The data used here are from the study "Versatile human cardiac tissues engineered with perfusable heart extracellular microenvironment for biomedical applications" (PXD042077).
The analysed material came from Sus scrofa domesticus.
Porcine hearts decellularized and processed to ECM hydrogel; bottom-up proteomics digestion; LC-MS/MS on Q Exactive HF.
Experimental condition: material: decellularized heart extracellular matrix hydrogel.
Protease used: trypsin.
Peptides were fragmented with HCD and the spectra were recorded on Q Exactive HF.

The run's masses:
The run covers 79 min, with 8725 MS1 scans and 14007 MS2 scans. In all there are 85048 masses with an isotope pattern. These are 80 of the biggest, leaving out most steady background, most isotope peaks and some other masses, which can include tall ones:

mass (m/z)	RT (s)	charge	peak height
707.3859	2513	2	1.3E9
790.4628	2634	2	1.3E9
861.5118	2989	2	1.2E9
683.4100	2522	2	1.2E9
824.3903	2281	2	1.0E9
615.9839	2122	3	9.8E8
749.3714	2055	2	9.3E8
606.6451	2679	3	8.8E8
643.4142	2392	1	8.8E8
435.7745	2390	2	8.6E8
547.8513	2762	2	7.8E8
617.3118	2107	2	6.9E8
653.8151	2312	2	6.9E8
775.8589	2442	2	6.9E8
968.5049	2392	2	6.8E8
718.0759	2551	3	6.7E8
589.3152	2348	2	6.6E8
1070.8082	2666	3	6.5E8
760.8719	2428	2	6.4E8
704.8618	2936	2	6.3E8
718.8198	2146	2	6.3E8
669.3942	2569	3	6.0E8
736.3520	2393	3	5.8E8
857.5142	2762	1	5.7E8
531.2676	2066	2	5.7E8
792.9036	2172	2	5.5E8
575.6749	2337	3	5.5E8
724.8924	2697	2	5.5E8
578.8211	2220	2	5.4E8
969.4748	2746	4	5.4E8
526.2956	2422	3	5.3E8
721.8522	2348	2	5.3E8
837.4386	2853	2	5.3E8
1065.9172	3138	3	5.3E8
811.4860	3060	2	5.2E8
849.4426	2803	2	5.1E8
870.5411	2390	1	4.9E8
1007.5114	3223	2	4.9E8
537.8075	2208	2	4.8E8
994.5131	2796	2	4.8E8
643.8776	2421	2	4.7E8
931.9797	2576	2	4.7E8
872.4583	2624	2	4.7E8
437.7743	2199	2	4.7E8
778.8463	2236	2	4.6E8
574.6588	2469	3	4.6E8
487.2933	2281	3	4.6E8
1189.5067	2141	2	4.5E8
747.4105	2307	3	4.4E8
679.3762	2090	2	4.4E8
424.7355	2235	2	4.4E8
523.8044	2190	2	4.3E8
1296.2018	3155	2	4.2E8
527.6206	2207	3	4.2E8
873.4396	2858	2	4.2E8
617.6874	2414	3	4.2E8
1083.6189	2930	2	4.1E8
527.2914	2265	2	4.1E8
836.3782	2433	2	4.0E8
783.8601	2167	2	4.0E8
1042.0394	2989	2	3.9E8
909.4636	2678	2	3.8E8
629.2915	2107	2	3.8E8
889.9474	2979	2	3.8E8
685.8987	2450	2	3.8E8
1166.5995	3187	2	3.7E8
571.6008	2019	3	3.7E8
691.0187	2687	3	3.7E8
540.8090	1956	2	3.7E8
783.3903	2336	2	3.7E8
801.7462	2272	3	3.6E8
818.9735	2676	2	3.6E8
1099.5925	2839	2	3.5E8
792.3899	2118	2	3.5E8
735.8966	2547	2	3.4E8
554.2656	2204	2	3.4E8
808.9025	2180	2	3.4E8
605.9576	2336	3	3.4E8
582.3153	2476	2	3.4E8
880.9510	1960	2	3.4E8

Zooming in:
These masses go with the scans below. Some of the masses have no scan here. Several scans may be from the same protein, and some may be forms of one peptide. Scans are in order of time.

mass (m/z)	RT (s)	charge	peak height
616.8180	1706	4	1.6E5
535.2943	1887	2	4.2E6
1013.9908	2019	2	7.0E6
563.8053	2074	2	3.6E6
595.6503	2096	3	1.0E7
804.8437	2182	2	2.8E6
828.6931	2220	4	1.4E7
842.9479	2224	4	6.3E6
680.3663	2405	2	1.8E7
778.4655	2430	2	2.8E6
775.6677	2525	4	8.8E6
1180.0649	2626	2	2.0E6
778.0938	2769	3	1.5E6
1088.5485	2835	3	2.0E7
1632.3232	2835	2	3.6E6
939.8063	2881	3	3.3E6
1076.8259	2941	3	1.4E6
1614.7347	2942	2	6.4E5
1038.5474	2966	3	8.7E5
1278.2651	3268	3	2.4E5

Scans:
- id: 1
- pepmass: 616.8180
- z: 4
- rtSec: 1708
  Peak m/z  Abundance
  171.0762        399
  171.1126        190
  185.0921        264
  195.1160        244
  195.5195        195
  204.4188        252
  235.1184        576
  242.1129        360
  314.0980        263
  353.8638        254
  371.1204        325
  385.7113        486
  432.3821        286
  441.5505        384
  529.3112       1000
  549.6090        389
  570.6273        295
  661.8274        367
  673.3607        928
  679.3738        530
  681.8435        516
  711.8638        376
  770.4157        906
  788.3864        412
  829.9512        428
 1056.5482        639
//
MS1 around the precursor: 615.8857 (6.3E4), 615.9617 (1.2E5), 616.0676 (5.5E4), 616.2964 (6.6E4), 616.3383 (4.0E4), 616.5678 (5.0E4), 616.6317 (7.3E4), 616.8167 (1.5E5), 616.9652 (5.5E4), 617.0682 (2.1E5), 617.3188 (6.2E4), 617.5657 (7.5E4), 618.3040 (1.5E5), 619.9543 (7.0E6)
Ion assignments:
529.3112,y5
673.3607,y7
770.4157,y8
385.7113,y8++
235.1184,b2
661.8274,b13++
441.5505,b13+++
788.3864,b16-H2O++
171.1126,int(VA)
185.0921,int(SP)
242.1129,int(PGS)
Top hit: HPGAHQVSSLHGNVATTPGSPSLGR 0.60; or other 0.40
From: Tensin 1 (A0A8D1EGZ7), if the peptide is right

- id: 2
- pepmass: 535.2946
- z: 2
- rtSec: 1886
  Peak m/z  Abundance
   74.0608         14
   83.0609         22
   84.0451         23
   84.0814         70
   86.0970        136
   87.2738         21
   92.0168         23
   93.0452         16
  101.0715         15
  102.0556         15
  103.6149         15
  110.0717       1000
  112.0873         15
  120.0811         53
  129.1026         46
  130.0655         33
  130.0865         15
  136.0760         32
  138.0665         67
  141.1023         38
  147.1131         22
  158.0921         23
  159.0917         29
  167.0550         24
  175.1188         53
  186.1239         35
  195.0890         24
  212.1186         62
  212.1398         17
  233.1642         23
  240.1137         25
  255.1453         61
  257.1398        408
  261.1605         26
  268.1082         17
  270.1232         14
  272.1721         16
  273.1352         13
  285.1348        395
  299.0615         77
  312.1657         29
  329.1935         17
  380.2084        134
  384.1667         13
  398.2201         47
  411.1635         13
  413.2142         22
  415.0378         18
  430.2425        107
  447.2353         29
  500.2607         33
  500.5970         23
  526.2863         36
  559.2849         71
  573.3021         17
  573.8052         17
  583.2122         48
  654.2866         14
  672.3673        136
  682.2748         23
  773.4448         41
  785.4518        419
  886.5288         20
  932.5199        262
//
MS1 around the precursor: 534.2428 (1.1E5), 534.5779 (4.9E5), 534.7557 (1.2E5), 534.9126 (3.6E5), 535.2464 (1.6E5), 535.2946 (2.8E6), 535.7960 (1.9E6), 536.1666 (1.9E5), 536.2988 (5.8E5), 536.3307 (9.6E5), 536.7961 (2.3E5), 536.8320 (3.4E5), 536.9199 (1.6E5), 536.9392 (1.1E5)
Ion assignments:
175.1188,y1
272.1721,y2
329.1935,y3
430.2425,y4
559.2849,y5
672.3673,y6
785.4518,y7
932.5199,y8
285.1348,b2
398.2201,b3
158.0921,y1-NH3
255.1453,y2-NH3
312.1657,y3-NH3
413.2142,y4-NH3
380.2084,b3-H2O
257.1398,a2
526.2863,precursor-H2O++
233.1642,int(FL-CO)
261.1605,int(FL)
74.0608,immonium T
84.0451,immonium E-H2O
86.0970,immonium L/I
102.0556,immonium E
110.0717,immonium H
112.0873,immonium R-NH3
120.0811,immonium F
Top hit: HFLIETGPR 0.99
From: Tensin 1 (A0A8D1EGZ7)

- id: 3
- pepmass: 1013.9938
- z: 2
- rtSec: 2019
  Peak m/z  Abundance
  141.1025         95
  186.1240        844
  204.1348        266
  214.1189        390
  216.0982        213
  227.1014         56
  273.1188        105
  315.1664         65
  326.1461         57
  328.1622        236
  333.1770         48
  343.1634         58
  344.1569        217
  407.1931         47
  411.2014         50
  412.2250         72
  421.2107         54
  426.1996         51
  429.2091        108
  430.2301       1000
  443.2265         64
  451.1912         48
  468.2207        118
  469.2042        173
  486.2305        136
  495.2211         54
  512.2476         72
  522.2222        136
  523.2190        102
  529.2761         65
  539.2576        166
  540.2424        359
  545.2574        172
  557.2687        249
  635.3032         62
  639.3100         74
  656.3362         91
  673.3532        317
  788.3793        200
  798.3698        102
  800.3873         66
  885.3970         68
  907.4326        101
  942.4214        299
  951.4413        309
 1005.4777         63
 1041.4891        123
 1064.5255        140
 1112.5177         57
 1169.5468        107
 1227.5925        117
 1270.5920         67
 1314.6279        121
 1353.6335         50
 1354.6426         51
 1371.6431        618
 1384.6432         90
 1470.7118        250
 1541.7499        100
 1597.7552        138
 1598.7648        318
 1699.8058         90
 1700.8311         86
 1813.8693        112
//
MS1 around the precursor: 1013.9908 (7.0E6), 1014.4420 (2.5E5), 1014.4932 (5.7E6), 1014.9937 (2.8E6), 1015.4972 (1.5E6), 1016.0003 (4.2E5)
Ion assignments:
204.1348,y2
333.1770,y3
430.2301,y4
545.2574,y5
673.3532,y6
788.3793,y7
951.4413,y8
1064.5255,y9
1227.5925,y10
1314.6279,y11
1371.6431,y12
1470.7118,y13
1541.7499,y14
1598.7648,y15
1699.8058,y16
1813.8693,y17
907.4326,y17++
214.1189,b2
328.1622,b3
429.2091,b4
486.2305,b5
557.2687,b6
656.3362,b7
800.3873,b9
1597.7552,b15
315.1664,y3-H2O
1353.6335,y12-H2O
411.2014,b4-H2O
468.2207,b5-H2O
469.2042,b5-NH3
539.2576,b6-H2O
540.2424,b6-NH3
639.3100,b7-NH3
186.1240,a2
529.2761,a6
1005.4777,precursor-NH3++
216.0982,int(NT)
227.1014,int(PE)
273.1188,int(NTG)
344.1569,int(NTGA)
407.1931,int(YDK)
421.2107,int(GSYI)
522.2222,int(YDKD)
1354.6426,y12-H2O isotope
Top hit: [Carbamidomethyl]-GVNTGAVGSYIYDKDPEGK 0.60; or other 0.40
From: Cysteine-rich protein 2 (A0A8D1Z818), if the peptide is right

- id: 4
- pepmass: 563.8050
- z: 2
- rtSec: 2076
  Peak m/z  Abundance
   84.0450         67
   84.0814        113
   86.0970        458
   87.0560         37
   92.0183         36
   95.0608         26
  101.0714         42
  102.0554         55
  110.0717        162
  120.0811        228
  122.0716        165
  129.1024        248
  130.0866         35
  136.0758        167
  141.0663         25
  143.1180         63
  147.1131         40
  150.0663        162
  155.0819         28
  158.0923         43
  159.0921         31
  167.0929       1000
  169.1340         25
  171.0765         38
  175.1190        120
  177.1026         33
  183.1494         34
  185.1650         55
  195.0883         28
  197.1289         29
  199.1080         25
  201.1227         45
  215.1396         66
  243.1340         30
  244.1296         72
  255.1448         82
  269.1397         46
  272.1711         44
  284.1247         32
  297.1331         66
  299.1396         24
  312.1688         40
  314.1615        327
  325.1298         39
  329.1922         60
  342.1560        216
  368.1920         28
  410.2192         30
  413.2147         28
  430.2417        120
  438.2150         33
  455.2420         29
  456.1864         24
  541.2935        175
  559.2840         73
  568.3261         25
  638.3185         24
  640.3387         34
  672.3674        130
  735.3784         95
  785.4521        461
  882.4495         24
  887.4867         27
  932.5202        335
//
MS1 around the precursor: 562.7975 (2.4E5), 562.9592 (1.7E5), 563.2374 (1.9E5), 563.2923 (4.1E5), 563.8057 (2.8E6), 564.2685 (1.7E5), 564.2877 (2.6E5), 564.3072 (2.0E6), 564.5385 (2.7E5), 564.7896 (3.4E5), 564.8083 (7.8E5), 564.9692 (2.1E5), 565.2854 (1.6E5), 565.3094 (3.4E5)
Against scan 2, the neutral mass is about 57.02 Da heavier. Shared peaks include scan 2's y1, y2, y3, y4, y5, y6, y7 and y8. Shifted by that mass: scan 2's b2 to 342.1560, b3 to 455.2420.
Ion assignments:
175.1190,y1
272.1711,y2
329.1922,y3
430.2417,y4
559.2840,y5
672.3674,y6
785.4521,y7
932.5202,y8
195.0883,b1
342.1560,b2
455.2420,b3
568.3261,b4
158.0923,y1-NH3
255.1448,y2-NH3
312.1688,y3-NH3
413.2147,y4-NH3
167.0929,a1
314.1615,a2
155.0819,int(GP)
215.1396,int(IE-CO)
243.1340,int(IE)
84.0450,immonium E-H2O
86.0970,immonium L/I
102.0554,immonium E
110.0717,immonium H
120.0811,immonium F
Top hit: [Carbamidomethyl]-HFLIETGPR 0.75; or H[Carbamidomethyl]FLIETGPR 0.15
Positional isomers that this scan does not fully resolve.
From: Tensin 1 (A0A8D1EGZ7)

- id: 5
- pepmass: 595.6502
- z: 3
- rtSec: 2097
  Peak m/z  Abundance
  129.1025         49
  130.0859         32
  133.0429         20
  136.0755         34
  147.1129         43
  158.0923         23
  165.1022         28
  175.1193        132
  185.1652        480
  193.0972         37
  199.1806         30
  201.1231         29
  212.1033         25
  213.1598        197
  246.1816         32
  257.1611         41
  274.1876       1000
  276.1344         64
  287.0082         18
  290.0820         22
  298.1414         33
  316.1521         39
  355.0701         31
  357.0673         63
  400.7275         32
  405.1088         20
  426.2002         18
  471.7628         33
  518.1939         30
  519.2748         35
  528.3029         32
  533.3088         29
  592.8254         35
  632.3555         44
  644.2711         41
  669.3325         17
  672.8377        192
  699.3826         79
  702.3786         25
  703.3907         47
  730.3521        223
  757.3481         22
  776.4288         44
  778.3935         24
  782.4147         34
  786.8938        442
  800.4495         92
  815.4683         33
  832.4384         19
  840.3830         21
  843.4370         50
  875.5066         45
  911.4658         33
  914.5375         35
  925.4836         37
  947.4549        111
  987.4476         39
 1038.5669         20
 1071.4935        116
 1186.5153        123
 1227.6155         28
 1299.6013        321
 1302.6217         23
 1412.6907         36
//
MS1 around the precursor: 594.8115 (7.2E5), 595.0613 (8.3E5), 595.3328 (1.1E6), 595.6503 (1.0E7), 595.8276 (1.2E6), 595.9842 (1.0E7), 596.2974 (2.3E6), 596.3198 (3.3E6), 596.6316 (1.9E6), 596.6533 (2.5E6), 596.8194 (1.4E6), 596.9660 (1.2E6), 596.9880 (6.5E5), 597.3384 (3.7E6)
Ion assignments:
175.1193,y1
274.1876,y2
699.3826,y6
471.7628,y8++
528.3029,y9++
592.8254,y10++
672.8377,y11++
786.8938,y13++
213.1598,b2
730.3521,b6
843.4370,b7
158.0923,y1-NH3
257.1611,y2-NH3
925.4836,y8-NH3
1038.5669,y9-NH3
778.3935,y13-NH3++
185.1652,a2
201.1231,int(LS)
212.1033,int(PN)
290.0820,int(C[Carbamidomethyl]E)
405.1088,int(DC[Carbamidomethyl]E)
426.2002,int(PNVD)
518.1939,int(LDC[Carbamidomethyl]E)
133.0429,immonium C(cam)
Top hit: VILDC[Carbamidomethyl]ELSRPNVDVR 0.99
From: non-specific serine/threonine protein kinase (OBSCN, A0A5G2QZ79)
Probable second peptide in the scan: AGDREDITEPAIC[Carbamidomethyl]ALR, charge 3, m/z 596.30; its peaks: y4 519.2748, y5 632.3555, y6 703.3907, b7 757.3481, y7 800.4495

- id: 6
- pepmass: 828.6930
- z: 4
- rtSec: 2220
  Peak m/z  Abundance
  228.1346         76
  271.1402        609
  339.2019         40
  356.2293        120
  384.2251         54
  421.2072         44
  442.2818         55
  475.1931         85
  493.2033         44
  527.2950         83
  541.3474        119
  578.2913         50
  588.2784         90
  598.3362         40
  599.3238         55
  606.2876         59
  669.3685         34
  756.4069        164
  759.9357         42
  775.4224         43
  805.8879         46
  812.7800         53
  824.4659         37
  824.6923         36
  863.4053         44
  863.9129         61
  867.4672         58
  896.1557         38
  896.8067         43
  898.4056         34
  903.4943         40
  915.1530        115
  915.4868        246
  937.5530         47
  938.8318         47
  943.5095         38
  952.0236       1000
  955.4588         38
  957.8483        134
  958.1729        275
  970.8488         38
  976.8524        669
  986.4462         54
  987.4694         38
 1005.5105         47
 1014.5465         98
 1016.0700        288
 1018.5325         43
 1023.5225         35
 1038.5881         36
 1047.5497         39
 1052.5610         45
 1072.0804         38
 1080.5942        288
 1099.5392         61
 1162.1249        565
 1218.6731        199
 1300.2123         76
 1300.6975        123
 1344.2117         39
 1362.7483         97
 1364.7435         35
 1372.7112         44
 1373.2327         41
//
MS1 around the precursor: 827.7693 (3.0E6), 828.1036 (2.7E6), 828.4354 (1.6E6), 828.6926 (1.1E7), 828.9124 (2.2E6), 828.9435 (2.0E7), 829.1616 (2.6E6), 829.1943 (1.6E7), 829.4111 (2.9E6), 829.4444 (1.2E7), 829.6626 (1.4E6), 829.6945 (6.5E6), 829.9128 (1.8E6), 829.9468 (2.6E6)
Ion assignments:
442.2818,y4
541.3474,y5
937.5530,y9
1038.5881,y10
1362.7483,y13
759.9357,y14++
824.4659,y15++
903.4943,y17++
952.0236,y18++
1016.0700,y19++
1080.5942,y20++
1162.1249,y21++
1218.6731,y22++
812.7800,y22+++
1300.2123,y23++
896.1557,y24+++
915.1530,y25+++
938.8318,y26+++
957.8483,y27+++
976.8524,y28+++
1014.5465,y29+++
1052.5610,y30+++
271.1402,b3
384.2251,b4
943.5095,y18-NH3++
1072.0804,y20-NH3++
356.2293,a4
228.1346,int(NI)
421.2072,int(YEK)
915.4868,y25+++ isotope
Top hit: GVNIGGAGSYIYEKPSAERPQVTGPIEVPVAR 0.99
From: Cysteine-rich protein 2 (A0A8D1Z818)

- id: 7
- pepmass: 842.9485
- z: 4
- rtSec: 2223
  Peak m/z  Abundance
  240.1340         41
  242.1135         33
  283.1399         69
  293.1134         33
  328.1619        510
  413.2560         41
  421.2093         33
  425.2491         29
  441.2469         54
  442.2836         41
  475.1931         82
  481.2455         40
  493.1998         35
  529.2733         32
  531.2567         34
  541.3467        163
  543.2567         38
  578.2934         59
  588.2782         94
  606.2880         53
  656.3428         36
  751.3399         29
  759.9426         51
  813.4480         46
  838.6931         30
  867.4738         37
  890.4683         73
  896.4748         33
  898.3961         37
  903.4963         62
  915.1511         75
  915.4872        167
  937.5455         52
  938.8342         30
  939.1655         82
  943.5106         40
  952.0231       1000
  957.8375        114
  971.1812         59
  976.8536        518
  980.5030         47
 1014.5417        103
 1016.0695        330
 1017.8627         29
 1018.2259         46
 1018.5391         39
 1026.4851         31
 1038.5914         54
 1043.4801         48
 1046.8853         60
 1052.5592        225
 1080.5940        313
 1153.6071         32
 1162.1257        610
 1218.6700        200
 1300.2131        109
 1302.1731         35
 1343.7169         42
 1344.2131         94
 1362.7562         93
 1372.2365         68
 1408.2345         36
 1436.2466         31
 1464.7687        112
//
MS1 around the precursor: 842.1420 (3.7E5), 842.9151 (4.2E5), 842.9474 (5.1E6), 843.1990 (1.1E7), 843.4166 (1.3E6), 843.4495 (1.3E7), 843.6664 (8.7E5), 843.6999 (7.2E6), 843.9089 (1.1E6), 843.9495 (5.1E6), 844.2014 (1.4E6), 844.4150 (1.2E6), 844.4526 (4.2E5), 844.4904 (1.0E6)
Ion assignments: nothing assigned
Top hit: not identified

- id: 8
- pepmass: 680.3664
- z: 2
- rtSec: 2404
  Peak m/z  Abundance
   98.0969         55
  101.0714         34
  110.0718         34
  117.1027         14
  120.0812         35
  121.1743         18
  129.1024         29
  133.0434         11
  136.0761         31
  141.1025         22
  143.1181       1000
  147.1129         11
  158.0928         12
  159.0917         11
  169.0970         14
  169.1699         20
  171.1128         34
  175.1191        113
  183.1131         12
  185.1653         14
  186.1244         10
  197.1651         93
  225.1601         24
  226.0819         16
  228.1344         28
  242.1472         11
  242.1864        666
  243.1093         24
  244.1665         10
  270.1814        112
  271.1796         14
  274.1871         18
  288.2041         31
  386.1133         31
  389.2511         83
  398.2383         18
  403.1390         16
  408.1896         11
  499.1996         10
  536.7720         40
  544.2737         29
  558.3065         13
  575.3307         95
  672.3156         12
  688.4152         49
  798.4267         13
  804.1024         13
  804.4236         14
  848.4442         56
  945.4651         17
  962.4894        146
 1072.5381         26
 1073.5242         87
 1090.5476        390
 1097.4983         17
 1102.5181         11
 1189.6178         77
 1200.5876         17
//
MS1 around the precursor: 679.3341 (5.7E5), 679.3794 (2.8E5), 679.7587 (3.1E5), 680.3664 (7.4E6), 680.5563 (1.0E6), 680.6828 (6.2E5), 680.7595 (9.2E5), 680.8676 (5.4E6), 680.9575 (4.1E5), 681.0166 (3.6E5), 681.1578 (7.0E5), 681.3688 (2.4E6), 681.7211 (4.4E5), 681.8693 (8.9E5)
Ion assignments:
175.1191,y1
288.2041,y2
389.2511,y3
575.3307,y4
688.4152,y5
848.4442,y6
962.4894,y7
1090.5476,y8
1189.6178,y9
171.1128,b1
270.1814,b2
398.2383,b3
672.3156,b5
158.0928,y1-NH3
271.1796,y2-NH3
558.3065,y4-NH3
945.4651,y7-NH3
1073.5242,y8-NH3
536.7720,y8-H2O++
143.1181,a1
242.1864,a2
228.1344,int(VQ)
243.1093,int(QN)
403.1390,int(QNC[Carbamidomethyl])
101.0714,immonium Q
133.0434,immonium C(cam)
159.0917,immonium W
Top hit: [Carbamidomethyl]-LVQNC[Carbamidomethyl]LWTLR 0.90
From: Junction plakoglobin (Jup, Q8WNW3)

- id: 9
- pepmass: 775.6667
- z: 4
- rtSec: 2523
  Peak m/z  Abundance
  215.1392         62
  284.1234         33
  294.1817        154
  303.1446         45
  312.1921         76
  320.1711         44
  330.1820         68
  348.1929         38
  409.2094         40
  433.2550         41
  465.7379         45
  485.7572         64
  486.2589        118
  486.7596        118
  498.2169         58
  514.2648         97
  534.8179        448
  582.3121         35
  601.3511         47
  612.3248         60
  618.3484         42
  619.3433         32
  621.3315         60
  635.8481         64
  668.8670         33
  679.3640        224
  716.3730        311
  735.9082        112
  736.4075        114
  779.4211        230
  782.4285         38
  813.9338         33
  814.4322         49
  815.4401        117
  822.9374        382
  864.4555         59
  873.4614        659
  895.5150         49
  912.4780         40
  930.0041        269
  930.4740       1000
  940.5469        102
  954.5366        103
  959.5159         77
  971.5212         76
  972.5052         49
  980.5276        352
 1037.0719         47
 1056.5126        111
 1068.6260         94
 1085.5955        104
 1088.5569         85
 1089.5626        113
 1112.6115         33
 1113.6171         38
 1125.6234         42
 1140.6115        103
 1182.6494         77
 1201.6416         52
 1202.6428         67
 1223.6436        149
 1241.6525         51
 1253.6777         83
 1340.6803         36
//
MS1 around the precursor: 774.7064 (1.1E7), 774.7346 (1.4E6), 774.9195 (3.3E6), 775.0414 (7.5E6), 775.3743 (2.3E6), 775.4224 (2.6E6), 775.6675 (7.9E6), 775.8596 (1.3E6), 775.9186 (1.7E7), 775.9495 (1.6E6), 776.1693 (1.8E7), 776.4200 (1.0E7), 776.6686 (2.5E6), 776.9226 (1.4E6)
Ion assignments:
1068.6260,y10
534.8179,y10++
635.8481,y12++
679.3640,y13++
735.9082,y14++
779.4211,y15++
822.9374,y16++
873.4614,y17++
930.0041,y18++
980.5276,y19++
1037.0719,y20++
1085.5955,y21++
320.1711,b2
433.2550,b3
601.3511,b5
716.3730,b6
815.4401,b7
930.4740,b8
465.7379,b8++
514.2648,b9++
1140.6115,b10
1241.6525,b11
621.3315,b11++
582.3121,y5-NH3
782.4285,y7-NH3
895.5150,y8-NH3
813.9338,y16-H2O++
814.4322,y16-NH3++
864.4555,y17-H2O++
971.5212,y19-H2O++
303.1446,b2-NH3
1223.6436,b11-H2O
612.3248,b11-H2O++
668.8670,b12-H2O++
1112.6115,a10
215.1392,int(LT)
284.1234,int(PAD)
294.1817,int(PLT-H2O)
312.1921,int(PLT)
498.2169,int(PADVD)
736.4075,y14++ isotope
1113.6171,a10 isotope
Top hit: YRIPADVDPLTITSSLSSDGVLTVNGPRR 0.99
From: Alpha-crystallin B chain (CRYAB, Q7M2W6)

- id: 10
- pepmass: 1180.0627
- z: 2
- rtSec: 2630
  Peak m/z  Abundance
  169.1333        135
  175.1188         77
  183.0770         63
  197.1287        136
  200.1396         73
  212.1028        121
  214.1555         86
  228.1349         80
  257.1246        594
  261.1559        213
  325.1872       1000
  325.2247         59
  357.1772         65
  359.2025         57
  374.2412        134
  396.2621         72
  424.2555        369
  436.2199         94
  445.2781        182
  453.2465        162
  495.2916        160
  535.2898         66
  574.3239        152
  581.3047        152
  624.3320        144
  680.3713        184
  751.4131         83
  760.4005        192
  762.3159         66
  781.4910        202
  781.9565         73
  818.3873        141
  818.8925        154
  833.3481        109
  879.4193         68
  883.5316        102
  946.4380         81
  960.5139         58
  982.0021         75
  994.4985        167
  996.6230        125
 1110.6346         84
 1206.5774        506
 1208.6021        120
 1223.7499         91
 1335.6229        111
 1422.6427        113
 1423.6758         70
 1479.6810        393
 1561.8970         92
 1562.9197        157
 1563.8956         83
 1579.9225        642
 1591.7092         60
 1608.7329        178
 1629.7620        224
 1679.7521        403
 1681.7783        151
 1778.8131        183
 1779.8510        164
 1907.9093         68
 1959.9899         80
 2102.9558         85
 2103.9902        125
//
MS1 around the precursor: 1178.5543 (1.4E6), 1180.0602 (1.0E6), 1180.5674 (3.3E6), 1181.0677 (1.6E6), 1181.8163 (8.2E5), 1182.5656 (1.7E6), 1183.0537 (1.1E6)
Ion assignments:
261.1559,y3
374.2412,y4
445.2781,y5
574.3239,y6
760.4005,y7
994.4985,y9
1206.5774,y11
1335.6229,y12
1422.6427,y13
1479.6810,y14
1608.7329,y15
1679.7521,y16
1778.8131,y17
257.1246,b2
453.2465,b4
581.3047,b5
680.3713,b6
751.4131,b7
1591.7092,y15-NH3
436.2199,b4-NH3
169.1333,int(PV-CO)
197.1287,int(PV)
200.1396,int(VQ-CO)
228.1349,int(VQ)
325.1872,int(QPV)
357.1772,int(VAEG)
424.2555,int(PVQV)
495.2916,int(PVQVA)
624.3320,int(PVQVAE)
Top hit: [Carbamidomethyl]-AQPVQVAEGSEPDSFWEALGGK 0.60; or other 0.40
From: Gelsolin (GSN, P20305), if the peptide is right

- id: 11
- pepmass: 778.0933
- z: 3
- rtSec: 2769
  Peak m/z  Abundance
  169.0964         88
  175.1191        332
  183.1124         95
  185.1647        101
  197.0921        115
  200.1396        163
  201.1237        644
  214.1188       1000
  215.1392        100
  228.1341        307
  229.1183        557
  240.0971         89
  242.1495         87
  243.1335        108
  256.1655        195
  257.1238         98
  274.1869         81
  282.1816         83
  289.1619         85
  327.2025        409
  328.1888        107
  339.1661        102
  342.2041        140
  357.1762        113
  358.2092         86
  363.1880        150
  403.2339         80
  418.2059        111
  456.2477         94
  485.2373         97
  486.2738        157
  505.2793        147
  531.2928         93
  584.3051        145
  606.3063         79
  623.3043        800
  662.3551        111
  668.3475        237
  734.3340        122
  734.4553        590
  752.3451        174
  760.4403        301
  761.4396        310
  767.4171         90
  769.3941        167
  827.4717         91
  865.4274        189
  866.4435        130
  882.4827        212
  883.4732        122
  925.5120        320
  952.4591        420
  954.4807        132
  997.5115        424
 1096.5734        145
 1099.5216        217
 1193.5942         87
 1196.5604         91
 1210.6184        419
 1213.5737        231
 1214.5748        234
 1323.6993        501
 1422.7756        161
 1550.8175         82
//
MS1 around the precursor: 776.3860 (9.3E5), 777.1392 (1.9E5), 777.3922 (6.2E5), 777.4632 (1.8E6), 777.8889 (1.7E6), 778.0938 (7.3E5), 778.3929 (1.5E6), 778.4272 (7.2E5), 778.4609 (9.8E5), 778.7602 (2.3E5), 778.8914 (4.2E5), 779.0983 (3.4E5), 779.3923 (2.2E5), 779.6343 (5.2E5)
Ion assignments:
175.1191,y1
289.1619,y2
418.2059,y3
531.2928,y4
668.3475,y5
769.3941,y6
882.4827,y7
997.5115,y8
1096.5734,y9
1210.6184,y10
1323.6993,y11
662.3551,y11++
1422.7756,y12
1550.8175,y13
214.1188,b2
327.2025,b3
1193.5942,y10-NH3
197.0921,b2-NH3
328.1888,int(IVD)
357.1762,int(DLQ)
485.2373,int(DLQQ)
Top hit: VNIVDLQQVINVDLTHIENR 0.99
From: E3 UFM1-protein ligase 1 (UFL1, A0A4X1VI90)
Probable second peptide in the scan: DLLNFSLEPYSEK, charge 2, m/z 777.89; its peaks: b2 229.1183, b3 342.2041, y3 363.1880, b4 456.2477, y5 623.3043, y6 752.3451, y7 865.4274, y8 952.4591, y10 1213.5737

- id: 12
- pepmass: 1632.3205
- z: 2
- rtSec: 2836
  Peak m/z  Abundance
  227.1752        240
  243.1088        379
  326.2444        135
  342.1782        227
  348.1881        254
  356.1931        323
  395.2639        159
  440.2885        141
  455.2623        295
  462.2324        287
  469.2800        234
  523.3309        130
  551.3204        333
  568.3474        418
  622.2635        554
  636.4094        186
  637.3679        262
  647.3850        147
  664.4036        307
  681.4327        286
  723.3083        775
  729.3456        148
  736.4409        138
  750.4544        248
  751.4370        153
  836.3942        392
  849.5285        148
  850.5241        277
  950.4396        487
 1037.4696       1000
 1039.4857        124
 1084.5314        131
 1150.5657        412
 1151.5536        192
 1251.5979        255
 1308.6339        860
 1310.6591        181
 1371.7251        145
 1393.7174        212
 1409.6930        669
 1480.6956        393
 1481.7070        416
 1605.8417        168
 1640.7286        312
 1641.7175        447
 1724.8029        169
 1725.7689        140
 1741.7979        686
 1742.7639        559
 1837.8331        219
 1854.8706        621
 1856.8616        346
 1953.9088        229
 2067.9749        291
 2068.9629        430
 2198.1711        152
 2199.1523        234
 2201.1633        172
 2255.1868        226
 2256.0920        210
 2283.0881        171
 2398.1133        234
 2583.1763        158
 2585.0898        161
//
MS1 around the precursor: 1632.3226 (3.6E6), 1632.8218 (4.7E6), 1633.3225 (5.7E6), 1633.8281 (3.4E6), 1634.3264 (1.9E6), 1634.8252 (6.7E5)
Ion assignments:
348.1881,y3
462.2324,y4
622.2635,y5
723.3083,y6
836.3942,y7
950.4396,y8
1037.4696,y9
1150.5657,y10
1251.5979,y11
1308.6339,y12
1409.6930,y13
1480.6956,y14
1640.7286,y15
1741.7979,y16
1854.8706,y17
1953.9088,y18
2067.9749,y19
2583.1763,y24
227.1752,b2
326.2444,b3
440.2885,b4
568.3474,b5
681.4327,b6
1837.8331,y17-NH3
551.3204,b5-NH3
664.4036,b6-NH3
750.4544,b7-H2O
751.4370,b7-NH3
849.5285,b8-H2O
243.1088,int(NQ)
342.1782,int(VNQ)
356.1931,int(NQL)
455.2623,int(LVNQ)
1481.7070,y14 isotope
2068.9629,y19 isotope
Top hit: ILVNQLSVDDVNVLTC[Carbamidomethyl]ATGTLSNLTC[Carbamidomethyl]NNSK 0.99
From: Junction plakoglobin (Jup, Q8WNW3)

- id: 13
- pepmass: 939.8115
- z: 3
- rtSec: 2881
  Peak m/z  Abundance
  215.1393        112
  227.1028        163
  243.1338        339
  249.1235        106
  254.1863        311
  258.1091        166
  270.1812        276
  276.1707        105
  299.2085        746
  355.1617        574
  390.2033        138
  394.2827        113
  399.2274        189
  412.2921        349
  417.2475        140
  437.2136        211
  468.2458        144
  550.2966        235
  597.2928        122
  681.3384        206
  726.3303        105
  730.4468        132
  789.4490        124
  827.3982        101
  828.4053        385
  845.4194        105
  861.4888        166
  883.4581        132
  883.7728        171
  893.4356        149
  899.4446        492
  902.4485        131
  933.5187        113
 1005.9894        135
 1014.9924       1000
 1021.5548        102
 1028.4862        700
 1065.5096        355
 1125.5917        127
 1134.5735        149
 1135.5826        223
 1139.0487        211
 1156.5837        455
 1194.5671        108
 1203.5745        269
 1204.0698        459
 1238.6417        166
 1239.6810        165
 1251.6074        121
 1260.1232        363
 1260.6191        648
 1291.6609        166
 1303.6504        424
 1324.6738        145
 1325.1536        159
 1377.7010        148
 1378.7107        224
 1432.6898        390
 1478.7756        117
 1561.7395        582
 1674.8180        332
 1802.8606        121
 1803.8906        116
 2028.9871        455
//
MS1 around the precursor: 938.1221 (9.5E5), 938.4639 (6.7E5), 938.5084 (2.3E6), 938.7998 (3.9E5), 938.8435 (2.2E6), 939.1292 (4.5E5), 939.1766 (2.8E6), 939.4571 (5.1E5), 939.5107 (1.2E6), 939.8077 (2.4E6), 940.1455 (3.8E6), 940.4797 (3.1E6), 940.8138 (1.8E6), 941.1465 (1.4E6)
Ion assignments:
437.2136,y3
550.2966,y4
681.3384,y5
828.4053,y6
899.4446,y7
1028.4862,y8
1156.5837,y9
1303.6504,y10
1432.6898,y11
1561.7395,y12
1674.8180,y13
1802.8606,y14
2028.9871,y16
1014.9924,y16++
1065.5096,y17++
1139.0487,y18++
1203.5745,y19++
1260.1232,y20++
299.2085,b2
412.2921,b3
789.4490,b6
1134.5735,b18++
893.4356,y14-NH3++
1005.9894,y16-H2O++
1194.5671,y19-H2O++
1251.6074,y20-NH3++
394.2827,b3-H2O
1125.5917,b9-H2O
215.1393,int(IE-CO)
227.1028,int(PE)
243.1338,int(IE)
249.1235,int(FT)
258.1091,int(EQ)
276.1707,int(FK)
355.1617,int(PEQ)
390.2033,int(IEF)
468.2458,int(PEQI)
726.3303,int(PEQIEE)
1204.0698,y19++ isotope
1260.6191,y20++ isotope
Top hit: [Carbamidomethyl]-IKIEFTPEQIEEFKEAFMLFDR 0.65; or IK[Carbamidomethyl]IEFTPEQIEEFKEAFMLFDR 0.05; or other 0.30
Positional isomers that this scan does not fully resolve.
From: Myosin light chain 3 (MYL3, A0A8D1E7N7), if the peptide is right

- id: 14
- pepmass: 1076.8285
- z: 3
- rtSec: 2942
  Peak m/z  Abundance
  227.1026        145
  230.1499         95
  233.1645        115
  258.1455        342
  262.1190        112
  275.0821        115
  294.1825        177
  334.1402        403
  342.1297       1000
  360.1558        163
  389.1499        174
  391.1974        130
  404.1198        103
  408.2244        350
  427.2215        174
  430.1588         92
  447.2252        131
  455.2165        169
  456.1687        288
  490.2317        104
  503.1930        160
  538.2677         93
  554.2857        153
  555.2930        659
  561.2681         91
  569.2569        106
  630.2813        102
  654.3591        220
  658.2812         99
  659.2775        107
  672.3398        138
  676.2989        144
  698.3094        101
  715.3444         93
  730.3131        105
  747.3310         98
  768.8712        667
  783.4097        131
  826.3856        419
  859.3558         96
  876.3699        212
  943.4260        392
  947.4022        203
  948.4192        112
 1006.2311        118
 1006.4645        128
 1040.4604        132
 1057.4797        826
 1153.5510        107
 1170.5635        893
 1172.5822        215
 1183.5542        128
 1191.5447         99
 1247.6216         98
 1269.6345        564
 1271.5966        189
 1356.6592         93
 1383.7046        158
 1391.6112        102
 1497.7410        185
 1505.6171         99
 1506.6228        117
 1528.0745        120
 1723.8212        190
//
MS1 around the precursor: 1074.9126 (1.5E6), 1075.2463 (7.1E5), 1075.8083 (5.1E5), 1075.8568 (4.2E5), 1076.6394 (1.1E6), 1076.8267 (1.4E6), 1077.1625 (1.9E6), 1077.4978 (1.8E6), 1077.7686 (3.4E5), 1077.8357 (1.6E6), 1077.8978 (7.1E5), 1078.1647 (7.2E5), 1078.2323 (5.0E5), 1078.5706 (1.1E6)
Ion assignments:
294.1825,y2
408.2244,y3
555.2930,y4
654.3591,y5
783.4097,y6
943.4260,y7
1057.4797,y8
1170.5635,y9
1269.6345,y10
1497.7410,y12
1723.8212,y14
334.1402,b3
447.2252,b4
561.2681,b5
676.2989,b6
747.3310,b7
876.3699,b8
947.4022,b9
1391.6112,b13
1505.6171,b14
391.1974,y3-NH3
538.2677,y4-NH3
1040.4604,y8-NH3
1153.5510,y9-NH3
658.2812,b6-H2O
659.2775,b6-NH3
730.3131,b7-NH3
859.3558,b8-NH3
227.1026,int(PE)
262.1190,int(FN)
275.0821,int(NC[Carbamidomethyl])
342.1297,int(PED)
389.1499,int(C[Carbamidomethyl]EV)
430.1588,int(NDAE)
455.2165,int(PEDI)
490.2317,int(DFIN)
503.1930,int(NC[Carbamidomethyl]EV)
554.2857,int(PEDIV)
1506.6228,b14 isotope
Top hit: ADFINDAEASDLENPEDIVINC[Carbamidomethyl]EVFNFK 0.99
From: Histidine-rich glycoprotein (HRG, A0A481B9A6)

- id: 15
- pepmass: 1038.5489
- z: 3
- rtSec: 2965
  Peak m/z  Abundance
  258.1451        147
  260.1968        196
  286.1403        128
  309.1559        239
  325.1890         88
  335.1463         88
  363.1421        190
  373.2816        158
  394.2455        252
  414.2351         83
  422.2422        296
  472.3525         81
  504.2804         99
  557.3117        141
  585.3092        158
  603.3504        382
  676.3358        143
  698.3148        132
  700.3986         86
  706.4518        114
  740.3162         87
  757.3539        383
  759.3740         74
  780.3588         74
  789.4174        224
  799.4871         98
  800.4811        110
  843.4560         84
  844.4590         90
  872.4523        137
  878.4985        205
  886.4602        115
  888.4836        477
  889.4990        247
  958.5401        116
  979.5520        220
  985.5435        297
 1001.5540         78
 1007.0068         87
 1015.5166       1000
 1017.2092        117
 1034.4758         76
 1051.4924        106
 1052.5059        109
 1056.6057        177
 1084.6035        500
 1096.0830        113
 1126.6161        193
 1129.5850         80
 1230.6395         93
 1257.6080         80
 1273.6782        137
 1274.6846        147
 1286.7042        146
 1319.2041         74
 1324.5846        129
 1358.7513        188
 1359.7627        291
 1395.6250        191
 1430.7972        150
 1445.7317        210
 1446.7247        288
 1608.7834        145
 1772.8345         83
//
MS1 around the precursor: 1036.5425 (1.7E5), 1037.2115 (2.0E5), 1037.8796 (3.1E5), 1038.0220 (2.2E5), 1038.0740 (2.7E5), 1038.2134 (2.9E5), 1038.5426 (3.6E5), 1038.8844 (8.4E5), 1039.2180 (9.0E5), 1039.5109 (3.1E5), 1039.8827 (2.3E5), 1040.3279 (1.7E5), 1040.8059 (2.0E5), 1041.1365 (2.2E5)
Ion assignments:
260.1968,y2
373.2816,y3
472.3525,y4
706.4518,y6
878.4985,y8
979.5520,y9
1126.6161,y10
1273.6782,y11
1445.7317,y13
1608.7834,y14
1015.5166,y18++
286.1403,b2
414.2351,b3
676.3358,b5
789.4174,b6
888.4836,b7
985.5435,b8
1084.6035,b9
1007.0068,y18-NH3++
258.1451,a2
1056.6057,a9
309.1559,int(PPN)
325.1890,int(PNL)
422.2422,int(PPNL)
504.2804,int(KFDL)
1274.6846,y11 isotope
1446.7247,y13 isotope
Top hit: [Carbamidomethyl]-VEKFDLVPVPPNLYGDFFTGDAYVILK 0.70; or other 0.30
From: Gelsolin (GSN, P20305), if the peptide is right

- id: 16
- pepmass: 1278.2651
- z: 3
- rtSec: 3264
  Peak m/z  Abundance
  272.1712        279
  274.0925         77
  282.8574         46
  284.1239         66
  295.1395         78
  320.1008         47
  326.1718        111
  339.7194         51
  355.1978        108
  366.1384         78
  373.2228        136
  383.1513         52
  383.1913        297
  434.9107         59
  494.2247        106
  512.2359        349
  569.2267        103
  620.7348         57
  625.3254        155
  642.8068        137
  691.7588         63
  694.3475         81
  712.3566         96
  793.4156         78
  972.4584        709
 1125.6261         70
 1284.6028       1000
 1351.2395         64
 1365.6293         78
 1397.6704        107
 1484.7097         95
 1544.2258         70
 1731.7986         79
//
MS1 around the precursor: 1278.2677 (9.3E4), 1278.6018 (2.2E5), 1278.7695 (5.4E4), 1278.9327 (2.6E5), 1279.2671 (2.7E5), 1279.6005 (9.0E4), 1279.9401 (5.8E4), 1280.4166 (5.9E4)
Ion assignments:
272.1712,y2
373.2228,y3
972.4584,y8
1284.6028,y11
642.8068,y11++
1397.6704,y12
1484.7097,y13
284.1239,b3
383.1913,b4
512.2359,b5
625.3254,b6
712.3566,b7
494.2247,b5-H2O
694.3475,b7-H2O
793.4156,b8-H2O
355.1978,a4
326.1718,int(PVE)
Top hit: [Acetyl]-SGPVELSVQDLNDLLSDGSGC[Carbamidomethyl]YSLPSQPC[Carbamidomethyl]NEVTPR 0.90
From: Dual specificity protein phosphatase (DUSP3, A0A4X1TQI1)

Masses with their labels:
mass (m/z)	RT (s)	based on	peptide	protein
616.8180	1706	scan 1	HPGAHQVSSLHGNVATTPGSPSLGR (uncertain)	Tensin 1 (A0A8D1EGZ7), if the peptide is right
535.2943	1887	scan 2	HFLIETGPR	Tensin 1 (A0A8D1EGZ7)
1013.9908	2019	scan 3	[Carbamidomethyl]-GVNTGAVGSYIYDKDPEGK (uncertain)	Cysteine-rich protein 2 (A0A8D1Z818), if the peptide is right
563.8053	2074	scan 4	[Carbamidomethyl]-HFLIETGPR (site uncertain)	Tensin 1 (A0A8D1EGZ7)
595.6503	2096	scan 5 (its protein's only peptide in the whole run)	VILDC[Carbamidomethyl]ELSRPNVDVR	OBSCN (rests on one peptide)
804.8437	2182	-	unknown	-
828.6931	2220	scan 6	GVNIGGAGSYIYEKPSAERPQVTGPIEVPVAR	Cysteine-rich protein 2 (A0A8D1Z818)
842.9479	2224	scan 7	unknown	-
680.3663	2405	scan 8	[Carbamidomethyl]-LVQNC[Carbamidomethyl]LWTLR	Jup
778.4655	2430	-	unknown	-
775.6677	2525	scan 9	YRIPADVDPLTITSSLSSDGVLTVNGPRR	CRYAB
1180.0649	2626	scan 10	[Carbamidomethyl]-AQPVQVAEGSEPDSFWEALGGK (uncertain)	GSN, if the peptide is right
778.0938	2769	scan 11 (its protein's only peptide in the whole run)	VNIVDLQQVINVDLTHIENR	UFL1 (rests on one peptide)
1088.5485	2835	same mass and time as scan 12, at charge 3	ILVNQLSVDDVNVLTC[Carbamidomethyl]ATGTLSNLTC[Carbamidomethyl]NNSK	Jup
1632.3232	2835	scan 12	ILVNQLSVDDVNVLTC[Carbamidomethyl]ATGTLSNLTC[Carbamidomethyl]NNSK	Jup
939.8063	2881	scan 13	[Carbamidomethyl]-IKIEFTPEQIEEFKEAFMLFDR (uncertain)	MYL3, if the peptide is right
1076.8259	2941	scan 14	ADFINDAEASDLENPEDIVINC[Carbamidomethyl]EVFNFK	HRG
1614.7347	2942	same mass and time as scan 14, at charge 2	ADFINDAEASDLENPEDIVINC[Carbamidomethyl]EVFNFK	HRG
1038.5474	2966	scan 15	[Carbamidomethyl]-VEKFDLVPVPPNLYGDFFTGDAYVILK (uncertain)	GSN, if the peptide is right
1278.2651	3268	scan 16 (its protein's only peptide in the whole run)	[Acetyl]-SGPVELSVQDLNDLLSDGSGC[Carbamidomethyl]YSLPSQPC[Carbamidomethyl]NEVTPR	DUSP3 (rests on one peptide)

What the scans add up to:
- Scans 8 and 12: 2 peptides of Junction plakoglobin (Jup, Q8WNW3). These scans cover residues 368-377 and 395-424 of its 745 residues.